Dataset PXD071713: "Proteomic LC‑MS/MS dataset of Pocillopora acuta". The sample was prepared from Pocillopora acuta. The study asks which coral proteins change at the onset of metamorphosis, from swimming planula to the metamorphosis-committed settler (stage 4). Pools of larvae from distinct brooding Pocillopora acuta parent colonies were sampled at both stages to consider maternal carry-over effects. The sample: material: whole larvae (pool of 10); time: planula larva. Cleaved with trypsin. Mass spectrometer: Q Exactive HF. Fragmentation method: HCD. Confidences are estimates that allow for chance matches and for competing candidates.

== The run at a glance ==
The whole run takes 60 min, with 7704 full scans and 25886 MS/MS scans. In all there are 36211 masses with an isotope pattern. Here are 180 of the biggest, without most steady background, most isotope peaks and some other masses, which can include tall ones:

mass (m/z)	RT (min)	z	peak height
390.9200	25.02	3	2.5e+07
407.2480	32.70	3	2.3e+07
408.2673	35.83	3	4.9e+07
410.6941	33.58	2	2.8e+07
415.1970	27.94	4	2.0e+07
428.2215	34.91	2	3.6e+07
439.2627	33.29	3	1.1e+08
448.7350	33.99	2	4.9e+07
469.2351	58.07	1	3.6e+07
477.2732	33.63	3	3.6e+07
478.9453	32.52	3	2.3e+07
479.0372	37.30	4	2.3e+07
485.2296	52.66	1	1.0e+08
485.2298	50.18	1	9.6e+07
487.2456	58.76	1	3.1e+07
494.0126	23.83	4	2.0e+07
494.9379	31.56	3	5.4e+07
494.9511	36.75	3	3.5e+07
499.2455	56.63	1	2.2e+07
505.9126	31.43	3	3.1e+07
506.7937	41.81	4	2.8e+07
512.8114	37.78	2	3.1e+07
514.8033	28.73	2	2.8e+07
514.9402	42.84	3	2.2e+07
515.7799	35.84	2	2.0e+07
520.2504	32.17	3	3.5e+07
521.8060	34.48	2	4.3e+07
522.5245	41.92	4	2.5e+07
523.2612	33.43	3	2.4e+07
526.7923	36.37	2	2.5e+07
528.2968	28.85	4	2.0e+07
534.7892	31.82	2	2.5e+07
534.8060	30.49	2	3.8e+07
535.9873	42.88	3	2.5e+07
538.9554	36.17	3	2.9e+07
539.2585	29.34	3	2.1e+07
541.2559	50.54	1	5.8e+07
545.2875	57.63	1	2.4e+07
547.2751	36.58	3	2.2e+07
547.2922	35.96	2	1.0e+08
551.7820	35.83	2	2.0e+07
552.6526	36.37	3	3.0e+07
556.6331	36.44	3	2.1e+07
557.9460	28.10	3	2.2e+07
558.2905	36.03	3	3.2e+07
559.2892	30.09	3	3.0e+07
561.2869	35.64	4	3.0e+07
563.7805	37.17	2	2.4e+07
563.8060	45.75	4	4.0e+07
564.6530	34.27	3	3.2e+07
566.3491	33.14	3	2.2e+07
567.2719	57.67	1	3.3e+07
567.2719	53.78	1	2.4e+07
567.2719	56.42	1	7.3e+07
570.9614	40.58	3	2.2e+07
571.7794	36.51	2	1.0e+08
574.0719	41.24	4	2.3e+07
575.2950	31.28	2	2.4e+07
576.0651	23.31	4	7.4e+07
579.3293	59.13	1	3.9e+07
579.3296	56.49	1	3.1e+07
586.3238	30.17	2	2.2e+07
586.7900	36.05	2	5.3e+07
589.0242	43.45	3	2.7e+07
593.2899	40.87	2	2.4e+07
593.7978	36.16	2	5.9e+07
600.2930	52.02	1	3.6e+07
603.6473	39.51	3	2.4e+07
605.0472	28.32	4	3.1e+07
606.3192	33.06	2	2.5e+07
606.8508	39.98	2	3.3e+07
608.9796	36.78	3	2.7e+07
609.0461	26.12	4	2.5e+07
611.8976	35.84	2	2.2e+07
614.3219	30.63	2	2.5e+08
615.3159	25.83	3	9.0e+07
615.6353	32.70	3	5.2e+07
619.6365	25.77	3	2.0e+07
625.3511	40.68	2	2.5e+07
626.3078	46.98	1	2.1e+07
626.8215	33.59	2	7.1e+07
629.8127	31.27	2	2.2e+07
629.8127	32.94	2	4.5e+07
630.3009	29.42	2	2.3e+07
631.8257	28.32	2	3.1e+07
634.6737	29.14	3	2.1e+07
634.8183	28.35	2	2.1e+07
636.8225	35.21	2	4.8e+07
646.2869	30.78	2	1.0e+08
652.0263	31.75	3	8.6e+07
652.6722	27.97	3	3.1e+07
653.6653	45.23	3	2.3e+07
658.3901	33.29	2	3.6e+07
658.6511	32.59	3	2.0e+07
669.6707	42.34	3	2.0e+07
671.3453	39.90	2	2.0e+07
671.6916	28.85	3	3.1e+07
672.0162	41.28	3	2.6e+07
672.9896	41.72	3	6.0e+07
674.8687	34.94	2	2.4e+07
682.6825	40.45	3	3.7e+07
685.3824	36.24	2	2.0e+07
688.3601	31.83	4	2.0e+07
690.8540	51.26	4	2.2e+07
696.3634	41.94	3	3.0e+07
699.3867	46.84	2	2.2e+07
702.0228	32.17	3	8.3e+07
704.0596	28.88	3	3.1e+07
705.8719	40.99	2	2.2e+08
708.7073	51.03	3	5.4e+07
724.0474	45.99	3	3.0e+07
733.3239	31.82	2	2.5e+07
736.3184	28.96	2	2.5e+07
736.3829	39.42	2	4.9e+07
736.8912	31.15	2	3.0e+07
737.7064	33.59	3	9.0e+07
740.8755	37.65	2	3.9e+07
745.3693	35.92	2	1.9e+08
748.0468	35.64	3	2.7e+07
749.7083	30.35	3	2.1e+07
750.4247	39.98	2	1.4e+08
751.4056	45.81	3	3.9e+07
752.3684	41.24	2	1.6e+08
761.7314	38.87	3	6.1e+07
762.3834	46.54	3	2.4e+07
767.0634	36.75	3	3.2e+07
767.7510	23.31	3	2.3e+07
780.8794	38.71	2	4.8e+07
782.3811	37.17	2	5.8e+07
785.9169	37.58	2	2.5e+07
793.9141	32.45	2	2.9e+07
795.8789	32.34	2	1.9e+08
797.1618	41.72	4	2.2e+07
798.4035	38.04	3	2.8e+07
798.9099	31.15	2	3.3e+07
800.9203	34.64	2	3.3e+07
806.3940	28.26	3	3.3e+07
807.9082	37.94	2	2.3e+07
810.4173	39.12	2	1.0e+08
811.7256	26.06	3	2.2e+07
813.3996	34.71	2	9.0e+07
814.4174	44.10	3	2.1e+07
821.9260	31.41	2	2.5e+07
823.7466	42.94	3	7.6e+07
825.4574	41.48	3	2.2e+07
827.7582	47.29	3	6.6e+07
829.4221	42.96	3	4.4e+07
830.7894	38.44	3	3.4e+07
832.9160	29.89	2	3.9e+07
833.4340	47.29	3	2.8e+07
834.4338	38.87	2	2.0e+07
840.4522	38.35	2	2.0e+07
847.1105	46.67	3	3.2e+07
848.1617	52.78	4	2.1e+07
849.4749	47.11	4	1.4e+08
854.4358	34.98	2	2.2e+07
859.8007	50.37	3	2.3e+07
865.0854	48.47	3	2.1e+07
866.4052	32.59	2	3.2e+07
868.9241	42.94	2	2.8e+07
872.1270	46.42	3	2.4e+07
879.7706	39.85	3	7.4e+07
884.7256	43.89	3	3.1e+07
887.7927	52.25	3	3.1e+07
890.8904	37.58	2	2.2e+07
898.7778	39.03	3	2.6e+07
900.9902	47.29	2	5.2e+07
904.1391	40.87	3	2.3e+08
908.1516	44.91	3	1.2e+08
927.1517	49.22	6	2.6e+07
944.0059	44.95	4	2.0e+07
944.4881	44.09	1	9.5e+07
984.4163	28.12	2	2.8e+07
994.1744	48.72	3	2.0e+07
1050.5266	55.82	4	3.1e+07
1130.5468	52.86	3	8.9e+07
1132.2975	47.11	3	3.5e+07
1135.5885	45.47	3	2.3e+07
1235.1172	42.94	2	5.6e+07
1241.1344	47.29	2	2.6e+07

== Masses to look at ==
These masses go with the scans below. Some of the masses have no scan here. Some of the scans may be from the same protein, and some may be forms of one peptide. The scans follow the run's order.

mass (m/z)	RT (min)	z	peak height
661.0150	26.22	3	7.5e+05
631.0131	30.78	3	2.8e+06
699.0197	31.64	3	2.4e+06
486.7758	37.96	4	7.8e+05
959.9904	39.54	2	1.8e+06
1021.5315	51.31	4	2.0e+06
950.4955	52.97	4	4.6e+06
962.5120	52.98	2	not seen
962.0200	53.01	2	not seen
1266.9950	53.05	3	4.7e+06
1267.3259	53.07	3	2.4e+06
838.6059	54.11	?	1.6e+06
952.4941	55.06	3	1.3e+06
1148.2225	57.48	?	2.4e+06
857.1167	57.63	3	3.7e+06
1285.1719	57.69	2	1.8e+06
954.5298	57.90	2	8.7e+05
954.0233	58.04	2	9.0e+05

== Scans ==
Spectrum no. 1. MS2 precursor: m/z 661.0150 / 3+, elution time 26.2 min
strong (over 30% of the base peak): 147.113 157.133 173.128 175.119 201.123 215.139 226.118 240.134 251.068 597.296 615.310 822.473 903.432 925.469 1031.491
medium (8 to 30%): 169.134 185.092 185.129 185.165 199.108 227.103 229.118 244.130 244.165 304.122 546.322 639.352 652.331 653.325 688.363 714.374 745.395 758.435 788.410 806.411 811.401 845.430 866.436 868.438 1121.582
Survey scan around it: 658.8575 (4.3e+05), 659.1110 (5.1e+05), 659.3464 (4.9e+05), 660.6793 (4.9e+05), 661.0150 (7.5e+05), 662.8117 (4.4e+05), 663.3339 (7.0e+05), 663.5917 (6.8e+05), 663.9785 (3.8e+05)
Match: unknown

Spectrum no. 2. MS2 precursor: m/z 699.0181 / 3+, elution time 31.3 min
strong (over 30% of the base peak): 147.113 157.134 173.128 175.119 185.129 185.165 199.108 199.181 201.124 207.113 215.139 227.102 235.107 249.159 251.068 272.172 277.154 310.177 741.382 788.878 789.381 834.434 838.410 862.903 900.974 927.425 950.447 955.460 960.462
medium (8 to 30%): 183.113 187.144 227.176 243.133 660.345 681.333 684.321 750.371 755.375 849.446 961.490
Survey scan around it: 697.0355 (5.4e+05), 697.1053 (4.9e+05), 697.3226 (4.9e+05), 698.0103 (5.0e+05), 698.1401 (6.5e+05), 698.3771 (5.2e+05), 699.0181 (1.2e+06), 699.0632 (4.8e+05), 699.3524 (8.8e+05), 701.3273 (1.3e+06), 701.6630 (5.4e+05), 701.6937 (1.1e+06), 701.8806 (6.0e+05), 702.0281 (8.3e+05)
Match: unidentified

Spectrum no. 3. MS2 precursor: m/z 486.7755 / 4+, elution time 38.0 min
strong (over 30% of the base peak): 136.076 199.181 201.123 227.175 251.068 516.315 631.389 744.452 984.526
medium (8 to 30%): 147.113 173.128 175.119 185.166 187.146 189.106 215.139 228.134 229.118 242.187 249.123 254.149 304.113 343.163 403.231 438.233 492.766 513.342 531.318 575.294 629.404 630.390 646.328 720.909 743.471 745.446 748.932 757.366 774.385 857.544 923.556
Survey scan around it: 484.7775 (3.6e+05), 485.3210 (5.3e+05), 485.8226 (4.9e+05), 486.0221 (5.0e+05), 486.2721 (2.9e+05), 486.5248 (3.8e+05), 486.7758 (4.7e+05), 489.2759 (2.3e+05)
Match: LCDLGTIKIPLQAHFGSK isolated at M+3 (high)
Peak labels: y(1) (147.113), a(2) (189.106), y(4) (438.233), y(9)++ (492.766), y(5) (575.294), y(6) (646.328), y(14)++ (748.932), y(7)-NH3 (757.366), y(7) (774.385), y(9) (984.526)

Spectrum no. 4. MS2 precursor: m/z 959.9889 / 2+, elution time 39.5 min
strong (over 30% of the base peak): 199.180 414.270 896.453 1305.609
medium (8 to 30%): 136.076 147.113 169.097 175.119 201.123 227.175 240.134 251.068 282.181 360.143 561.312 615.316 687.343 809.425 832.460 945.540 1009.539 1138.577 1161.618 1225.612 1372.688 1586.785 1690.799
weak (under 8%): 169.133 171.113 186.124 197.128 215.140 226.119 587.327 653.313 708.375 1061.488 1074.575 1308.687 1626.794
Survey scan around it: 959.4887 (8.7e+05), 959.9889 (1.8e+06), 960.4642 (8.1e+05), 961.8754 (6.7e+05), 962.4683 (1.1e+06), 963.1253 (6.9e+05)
Match: none found
Some peaks fit a peptide that may have been co-isolated: LISSGSFSEISTFM(+15.99)PGLK (2+), giving y(1) (147.113), b(2) (227.175), y(4) (414.270), y(6) (708.375), y(7) (809.425), y(8) (896.453), y(9) (1009.539), y(10) (1138.577), y(11) (1225.612), y(12) (1372.688), y(16) (1690.799)

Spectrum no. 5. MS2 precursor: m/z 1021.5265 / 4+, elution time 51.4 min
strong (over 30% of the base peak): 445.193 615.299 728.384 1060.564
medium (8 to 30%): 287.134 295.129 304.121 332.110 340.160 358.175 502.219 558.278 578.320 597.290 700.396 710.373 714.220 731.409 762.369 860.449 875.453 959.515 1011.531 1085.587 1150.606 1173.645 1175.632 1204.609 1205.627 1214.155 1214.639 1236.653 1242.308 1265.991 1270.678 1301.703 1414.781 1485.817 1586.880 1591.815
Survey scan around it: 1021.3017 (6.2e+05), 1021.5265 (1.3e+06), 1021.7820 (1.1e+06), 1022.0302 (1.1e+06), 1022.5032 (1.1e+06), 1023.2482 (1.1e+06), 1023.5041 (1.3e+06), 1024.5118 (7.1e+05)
Match: TGGAAGGSSAAIAQKDAQIQELNNELTALQLTVEGLEKER isolated at M+1 (very low); alternatively TGGAAGGSSAAIAQ(+0.98)KDAQIQELNNELTALQLTVEGLEKER (very low); alternatively TGGAAGGSSAAIAQKDAQ(+0.98)IQELNNELTALQLTVEGLEKER (very low); alternatively TGGAAGGSSAAIAQKDAQIQ(+0.98)ELNNELTALQLTVEGLEKER (very low)
Peak labels (best match): b(4) (287.134), b(5)-H2O (340.160), b(5) (358.175), y(10)-H2O++ (578.320), y(6) (731.409), y(7) (860.449), y(8) (959.515), y(9) (1060.564), y(19)++ (1085.587), y(10) (1173.645), y(21)-NH3++ (1205.627), y(21)++ (1214.155), y(35)+++ (1242.308), y(36)+++ (1265.991), y(22)++ (1270.678), y(11) (1301.703), y(12) (1414.781), y(13) (1485.817), y(14) (1586.880)

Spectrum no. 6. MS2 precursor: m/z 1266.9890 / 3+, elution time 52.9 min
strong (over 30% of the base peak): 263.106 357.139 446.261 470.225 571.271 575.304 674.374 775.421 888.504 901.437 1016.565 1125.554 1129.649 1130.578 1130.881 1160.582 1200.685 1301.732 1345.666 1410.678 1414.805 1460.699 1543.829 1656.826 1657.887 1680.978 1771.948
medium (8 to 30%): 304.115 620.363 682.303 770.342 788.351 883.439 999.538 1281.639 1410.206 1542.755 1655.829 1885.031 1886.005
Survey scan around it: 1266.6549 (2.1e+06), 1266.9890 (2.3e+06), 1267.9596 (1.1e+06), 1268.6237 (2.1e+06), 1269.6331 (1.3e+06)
Match: TGGAAGGSSAAIAQKDAQIQELNNELTALQLTVEGLEK isolated at M+2 (moderate); alternatively TGGAAGGSSAAIAQKDAQIQ(+0.98)ELNNELTALQLTVEGLEK isolated at M+1 (very low)
Either deamidation, or the instrument picked a heavier isotope.
Peak labels (best match): y(4) (446.261), y(5) (575.304), y(6) (674.374), b(11)-H2O (770.342), y(7) (775.421), b(11) (788.351), y(8) (888.504), b(12) (901.437), y(9)-NH3 (999.538), y(9) (1016.565), y(10) (1129.649), y(11) (1200.685), y(12) (1301.732), y(13) (1414.805), b(18) (1542.755), b(19) (1655.829), b(19) iso1 (1656.826), y(16) (1771.948), y(17) (1885.031)

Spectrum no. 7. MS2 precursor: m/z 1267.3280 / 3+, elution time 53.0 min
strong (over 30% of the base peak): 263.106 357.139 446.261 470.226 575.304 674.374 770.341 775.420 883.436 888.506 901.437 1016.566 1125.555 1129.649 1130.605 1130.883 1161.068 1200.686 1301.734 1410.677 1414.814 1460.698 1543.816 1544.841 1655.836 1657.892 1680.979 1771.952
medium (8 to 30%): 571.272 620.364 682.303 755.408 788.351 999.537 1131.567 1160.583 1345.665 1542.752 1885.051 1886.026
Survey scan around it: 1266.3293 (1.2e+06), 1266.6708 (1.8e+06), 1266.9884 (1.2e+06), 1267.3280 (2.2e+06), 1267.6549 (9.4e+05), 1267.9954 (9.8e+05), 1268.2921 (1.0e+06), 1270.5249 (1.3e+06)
Match: TGGAAGGSSAAIAQKDAQIQELNNELTALQLTVEGLEK isolated at M+3 (high)
Peak labels: y(4) (446.261), y(5) (575.304), y(6) (674.374), b(11)-H2O (770.341), y(7) (775.420), b(11) (788.351), b(12)-H2O (883.436), y(8) (888.506), b(12) (901.437), y(9)-NH3 (999.537), y(9) (1016.566), y(10) (1129.649), y(11) (1200.686), y(12) (1301.734), y(13) (1414.814), b(18) (1542.752), b(19) (1655.836), y(15) (1657.892), y(16) (1771.952)

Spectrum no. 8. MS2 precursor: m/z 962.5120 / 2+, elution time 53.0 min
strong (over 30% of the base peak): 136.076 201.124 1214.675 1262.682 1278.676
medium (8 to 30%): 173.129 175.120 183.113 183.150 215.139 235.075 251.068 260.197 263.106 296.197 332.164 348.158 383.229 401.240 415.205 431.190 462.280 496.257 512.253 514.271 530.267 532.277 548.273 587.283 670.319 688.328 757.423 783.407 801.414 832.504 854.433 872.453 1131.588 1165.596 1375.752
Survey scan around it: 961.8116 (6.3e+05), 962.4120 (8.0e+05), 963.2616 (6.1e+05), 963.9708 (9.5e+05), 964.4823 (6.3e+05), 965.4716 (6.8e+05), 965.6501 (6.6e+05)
Match: VTISM(+15.99)IPFADGVTIAMKL isolated at M+1 (high)
Peak labels: a(2) (173.129), b(2)-H2O (183.113), b(2) (201.124), y(2) (260.197), b(3)-H2O (296.197), int(ISM(+15.99)) (348.158), b(4)-H2O (383.229), b(4) (401.240), int(PFAD) (431.190), y(4) (462.280), b(5)-H2O (530.267), b(5) (548.273), int(PFADGV) (587.283), y(8) (832.504), y(12) (1262.682), y(13) (1375.752)

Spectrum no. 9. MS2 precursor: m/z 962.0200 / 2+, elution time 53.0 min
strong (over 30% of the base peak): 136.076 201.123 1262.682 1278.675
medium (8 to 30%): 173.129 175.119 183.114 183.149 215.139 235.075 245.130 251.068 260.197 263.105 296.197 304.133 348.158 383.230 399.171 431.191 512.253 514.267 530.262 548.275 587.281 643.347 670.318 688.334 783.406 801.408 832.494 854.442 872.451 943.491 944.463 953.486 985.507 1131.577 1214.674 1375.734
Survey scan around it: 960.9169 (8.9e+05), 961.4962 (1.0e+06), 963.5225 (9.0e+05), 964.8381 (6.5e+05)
Match: VTISM(+15.99)IPFADGVTIAMKL (high)
Peak labels: a(2) (173.129), b(2)-H2O (183.114), b(2) (201.123), y(2) (260.197), b(3)-H2O (296.197), int(ISM(+15.99)) (348.158), b(4)-H2O (383.230), int(PFAD) (431.191), b(5)-H2O (530.262), b(5) (548.275), int(PFADGV) (587.281), b(6)-H2O (643.347), y(8) (832.494), y(12) (1262.682)

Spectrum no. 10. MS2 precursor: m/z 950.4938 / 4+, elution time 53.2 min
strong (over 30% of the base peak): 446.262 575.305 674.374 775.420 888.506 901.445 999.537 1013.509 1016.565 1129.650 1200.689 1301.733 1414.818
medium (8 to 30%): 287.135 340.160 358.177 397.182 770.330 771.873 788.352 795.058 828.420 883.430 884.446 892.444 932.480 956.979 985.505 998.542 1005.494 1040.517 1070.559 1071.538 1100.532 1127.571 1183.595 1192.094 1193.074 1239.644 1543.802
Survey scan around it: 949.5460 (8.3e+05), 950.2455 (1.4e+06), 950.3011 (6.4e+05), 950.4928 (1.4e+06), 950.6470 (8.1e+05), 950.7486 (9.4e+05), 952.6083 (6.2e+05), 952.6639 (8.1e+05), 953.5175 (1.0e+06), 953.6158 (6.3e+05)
Match: TGGAAGGSSAAIAQKDAQIQELNNELTALQLTVEGLEK isolated at M+2 (moderate); alternatively TGGAAGGSSAAIAQKDAQIQELN(+0.98)NELTALQLTVEGLEK isolated at M+1 (very low); alternatively TGGAAGGSSAAIAQKDAQIQELNN(+0.98)ELTALQLTVEGLEK isolated at M+1 (very low)
Either deamidation, or the instrument picked a heavier isotope.
Peak labels (best match): b(4) (287.135), b(5)-H2O (340.160), b(5) (358.177), b(6)-H2O (397.182), y(4) (446.262), y(5) (575.305), y(6) (674.374), b(11)-H2O (770.330), b(18)++ (771.873), y(7) (775.420), b(11) (788.352), b(19)++ (828.420), b(12)-H2O (883.430), y(8) (888.506), b(20)++ (892.444), b(12) (901.445), b(21)++ (956.979), y(9)-H2O (998.542), y(9)-NH3 (999.537), b(22)++ (1013.509), y(9) (1016.565), b(14) (1100.532), b(24)++ (1127.571), y(10) (1129.650), b(25)++ (1192.094), y(11) (1200.689), y(12) (1301.733), y(13) (1414.818)

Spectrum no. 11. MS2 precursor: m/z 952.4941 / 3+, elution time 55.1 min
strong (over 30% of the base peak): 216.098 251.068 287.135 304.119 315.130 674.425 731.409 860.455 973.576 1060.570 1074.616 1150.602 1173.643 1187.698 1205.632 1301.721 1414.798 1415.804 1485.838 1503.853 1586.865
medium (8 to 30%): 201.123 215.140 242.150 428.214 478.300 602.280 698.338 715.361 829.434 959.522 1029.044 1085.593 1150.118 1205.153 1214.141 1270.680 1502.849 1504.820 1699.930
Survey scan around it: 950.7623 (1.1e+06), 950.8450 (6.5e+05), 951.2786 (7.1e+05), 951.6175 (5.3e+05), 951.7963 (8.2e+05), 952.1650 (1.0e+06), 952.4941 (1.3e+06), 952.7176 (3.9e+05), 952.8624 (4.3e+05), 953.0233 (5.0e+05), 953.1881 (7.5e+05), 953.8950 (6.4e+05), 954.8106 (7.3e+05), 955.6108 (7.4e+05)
Match: DAQIQELNNELTALQLTVEGLEKER isolated at M+1 (very high)
Peak labels: int(TV) (201.123), int(LT) (215.140), int(QI) (242.150), a(3) (287.135), b(3) (315.130), b(4) (428.214), y(6) (731.409), y(7) (860.455), y(8) (959.522), y(18)++ (1029.044), y(9) (1060.570), y(19)++ (1085.593), y(20)++ (1150.118), y(10) (1173.643), y(21)-H2O++ (1205.153), y(21)-NH3++ (1205.632), y(21)++ (1214.141), y(22)++ (1270.680), y(11) (1301.721), y(12) (1414.798), y(12) iso1 (1415.804), y(13) (1485.838), y(14) (1586.865), y(15) (1699.930)

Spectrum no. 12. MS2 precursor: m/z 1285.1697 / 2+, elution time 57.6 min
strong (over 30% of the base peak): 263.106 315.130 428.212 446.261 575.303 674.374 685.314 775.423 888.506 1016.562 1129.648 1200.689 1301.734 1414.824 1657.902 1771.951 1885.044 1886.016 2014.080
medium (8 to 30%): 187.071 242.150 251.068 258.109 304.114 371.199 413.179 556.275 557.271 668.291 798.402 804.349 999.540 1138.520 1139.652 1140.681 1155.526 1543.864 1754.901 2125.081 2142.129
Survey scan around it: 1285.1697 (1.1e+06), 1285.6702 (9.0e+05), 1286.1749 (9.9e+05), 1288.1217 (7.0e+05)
Match: DAQIQELNNELTALQLTVEGLEK (very high)
Peak labels: b(2) (187.071), int(QI) (242.150), int(QE) (258.109), b(3) (315.130), b(4) (428.212), y(4) (446.261), b(5) (556.275), y(5) (575.303), b(6)-NH3 (668.291), y(6) (674.374), b(6) (685.314), y(7) (775.423), b(7) (798.402), y(8) (888.506), y(9)-NH3 (999.540), y(9) (1016.562), y(10) (1129.648), b(10) (1155.526), y(11) (1200.689), y(12) (1301.734), y(13) (1414.824), y(14) (1543.864), y(15) (1657.902), y(16)-NH3 (1754.901), y(16) (1771.951), y(17) (1885.044), y(18) (2014.080), y(19)-NH3 (2125.081), y(19) (2142.129)

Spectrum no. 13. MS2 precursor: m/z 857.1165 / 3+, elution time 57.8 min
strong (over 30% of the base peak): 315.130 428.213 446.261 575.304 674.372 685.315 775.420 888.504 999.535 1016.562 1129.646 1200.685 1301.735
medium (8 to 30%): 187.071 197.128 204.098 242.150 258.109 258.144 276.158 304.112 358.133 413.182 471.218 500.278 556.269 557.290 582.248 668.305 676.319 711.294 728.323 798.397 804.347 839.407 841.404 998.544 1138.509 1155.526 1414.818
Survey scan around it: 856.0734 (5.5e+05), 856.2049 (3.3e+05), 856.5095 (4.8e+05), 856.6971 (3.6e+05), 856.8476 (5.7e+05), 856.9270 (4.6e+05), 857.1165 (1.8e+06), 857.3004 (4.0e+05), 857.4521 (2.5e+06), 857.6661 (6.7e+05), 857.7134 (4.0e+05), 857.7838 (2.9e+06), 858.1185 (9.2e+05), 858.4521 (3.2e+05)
The same neutral mass as scan 12, in a different charge state and at about the same time. The peaks in common include that scan's y(6), y(7), y(8), y(9), y(10), y(11), y(12) and y(13).
Match: DAQIQELNNELTALQLTVEGLEK (very high)
Peak labels: b(2) (187.071), int(QI) (242.150), int(QE) (258.109), y(2)-H2O (258.144), y(2) (276.158), b(3) (315.130), int(NNE) (358.133), b(4) (428.213), y(4) (446.261), int(ELNN) (471.218), b(5) (556.269), y(5)-H2O (557.290), y(5) (575.304), y(6) (674.372), b(6) (685.315), y(7) (775.420), b(7) (798.397), y(8) (888.504), y(9)-H2O (998.544), y(9)-NH3 (999.535), y(9) (1016.562), y(10) (1129.646), b(10)-NH3 (1138.509), b(10) (1155.526), y(11) (1200.685), y(12) (1301.735), y(13) (1414.818)

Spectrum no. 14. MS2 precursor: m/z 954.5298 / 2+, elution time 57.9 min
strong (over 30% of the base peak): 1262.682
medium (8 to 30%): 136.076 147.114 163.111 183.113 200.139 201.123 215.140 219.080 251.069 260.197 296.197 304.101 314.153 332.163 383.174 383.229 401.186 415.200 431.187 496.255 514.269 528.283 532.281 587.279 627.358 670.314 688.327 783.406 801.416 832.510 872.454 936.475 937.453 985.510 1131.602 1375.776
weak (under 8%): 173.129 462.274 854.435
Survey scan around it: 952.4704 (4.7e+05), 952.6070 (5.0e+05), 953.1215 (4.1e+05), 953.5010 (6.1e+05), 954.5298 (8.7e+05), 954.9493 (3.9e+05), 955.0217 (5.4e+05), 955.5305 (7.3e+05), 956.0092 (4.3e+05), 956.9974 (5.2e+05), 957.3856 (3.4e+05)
Match: VTISMIPFADGVTIAMKL isolated at M+1 (high)
Peak labels: a(2) (173.129), b(2)-H2O (183.113), b(2) (201.123), int(TI) (215.140), int(SM) (219.080), y(2) (260.197), b(3)-H2O (296.197), int(ISM-H2O) (314.153), int(ISM) (332.163), b(4)-H2O (383.229), y(4) (462.274), b(5)-H2O (514.269), b(5) (532.281), int(PFADGV) (587.279), b(6)-H2O (627.358), y(12) (1262.682), y(13) (1375.776)

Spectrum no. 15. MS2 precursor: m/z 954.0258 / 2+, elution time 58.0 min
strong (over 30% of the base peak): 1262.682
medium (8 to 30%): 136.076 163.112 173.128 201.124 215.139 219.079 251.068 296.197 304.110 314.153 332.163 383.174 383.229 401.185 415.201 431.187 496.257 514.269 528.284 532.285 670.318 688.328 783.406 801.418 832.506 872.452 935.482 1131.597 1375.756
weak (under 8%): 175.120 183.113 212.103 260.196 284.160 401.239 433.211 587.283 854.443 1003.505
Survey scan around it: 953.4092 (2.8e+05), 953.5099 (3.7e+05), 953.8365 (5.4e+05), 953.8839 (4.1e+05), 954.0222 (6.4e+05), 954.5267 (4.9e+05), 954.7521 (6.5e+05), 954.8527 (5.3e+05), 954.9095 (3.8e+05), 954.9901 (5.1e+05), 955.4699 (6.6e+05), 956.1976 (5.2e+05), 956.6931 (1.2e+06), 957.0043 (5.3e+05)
Compared with scan 9, this peptide measures about 15.99 Da lighter. Shared peaks include that scan's b(2), y(2), y(8) and y(12). Moved by the same mass: that scan's b(5) to 532.285.
Match: VTISMIPFADGVTIAMKL (high)
Peak labels: a(2) (173.128), b(2)-H2O (183.113), b(2) (201.124), int(TI) (215.139), int(SM) (219.079), y(2) (260.196), b(3)-H2O (296.197), int(ISM-H2O) (314.153), int(ISM) (332.163), b(4)-H2O (383.229), b(4) (401.239), int(TISM) (433.211), b(5)-H2O (514.269), b(5) (532.285), int(PFADGV) (587.283), y(8) (832.506), y(12) (1262.682), y(13) (1375.756)

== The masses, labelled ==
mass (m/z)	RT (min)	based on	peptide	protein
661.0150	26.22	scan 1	no label	-
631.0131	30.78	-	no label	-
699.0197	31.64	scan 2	no label	-
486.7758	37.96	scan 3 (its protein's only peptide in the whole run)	LCDLGTIKIPLQAHFGSK isolated at M+3	Dienelactone hydrolase domain-containing protein (A0A3M6U0Y0) (rests on one peptide)
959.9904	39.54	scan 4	no label	-
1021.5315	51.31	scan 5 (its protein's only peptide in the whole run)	TGGAAGGSSAAIAQKDAQIQELNNELTALQLTVEGLEKER isolated at M+1 (modification uncertain)	Microtubule-associated protein RP/EB family member 1 (A0A3M6UF68) (rests on one peptide)
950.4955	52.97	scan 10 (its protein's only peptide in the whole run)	TGGAAGGSSAAIAQKDAQIQELNNELTALQLTVEGLEK isolated at M+2 (uncertain)	Microtubule-associated protein RP/EB family member 1 (A0A3M6UF68) (rests on one peptide)
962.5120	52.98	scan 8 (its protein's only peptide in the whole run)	VTISM(+15.99)IPFADGVTIAMKL isolated at M+1	Uncharacterized protein (A0AAU9VV09) (rests on one peptide)
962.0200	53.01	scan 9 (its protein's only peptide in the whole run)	VTISM(+15.99)IPFADGVTIAMKL	Uncharacterized protein (A0AAU9VV09) (rests on one peptide)
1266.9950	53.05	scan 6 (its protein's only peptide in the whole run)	TGGAAGGSSAAIAQKDAQIQELNNELTALQLTVEGLEK isolated at M+2 (uncertain)	Microtubule-associated protein RP/EB family member 1 (A0A3M6UF68) (rests on one peptide)
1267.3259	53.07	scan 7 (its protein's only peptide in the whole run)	TGGAAGGSSAAIAQKDAQIQELNNELTALQLTVEGLEK isolated at M+3	Microtubule-associated protein RP/EB family member 1 (A0A3M6UF68) (rests on one peptide)
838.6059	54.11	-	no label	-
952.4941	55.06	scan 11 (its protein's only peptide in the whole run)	DAQIQELNNELTALQLTVEGLEKER isolated at M+1	Microtubule-associated protein RP/EB family member 1 (A0A3M6UF68) (rests on one peptide)
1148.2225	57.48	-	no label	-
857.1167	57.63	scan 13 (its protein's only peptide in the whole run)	DAQIQELNNELTALQLTVEGLEK	Microtubule-associated protein RP/EB family member 1 (A0A3M6UF68) (rests on one peptide)
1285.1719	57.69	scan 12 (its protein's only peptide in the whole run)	DAQIQELNNELTALQLTVEGLEK	Microtubule-associated protein RP/EB family member 1 (A0A3M6UF68) (rests on one peptide)
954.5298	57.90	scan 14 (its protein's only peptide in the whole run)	VTISMIPFADGVTIAMKL isolated at M+1	Uncharacterized protein (A0AAU9VV09) (rests on one peptide)
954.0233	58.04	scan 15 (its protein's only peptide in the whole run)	VTISMIPFADGVTIAMKL	Uncharacterized protein (A0AAU9VV09) (rests on one peptide)

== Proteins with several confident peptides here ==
- Scans 5, 6, 7, 10, 11, 12 and 13: 4 peptides of Microtubule-associated protein RP/EB family member 1 (pdam_00003711, A0A3M6UF68, Pocillopora damicornis). These scans cover residues 225-264 of its 323 residues.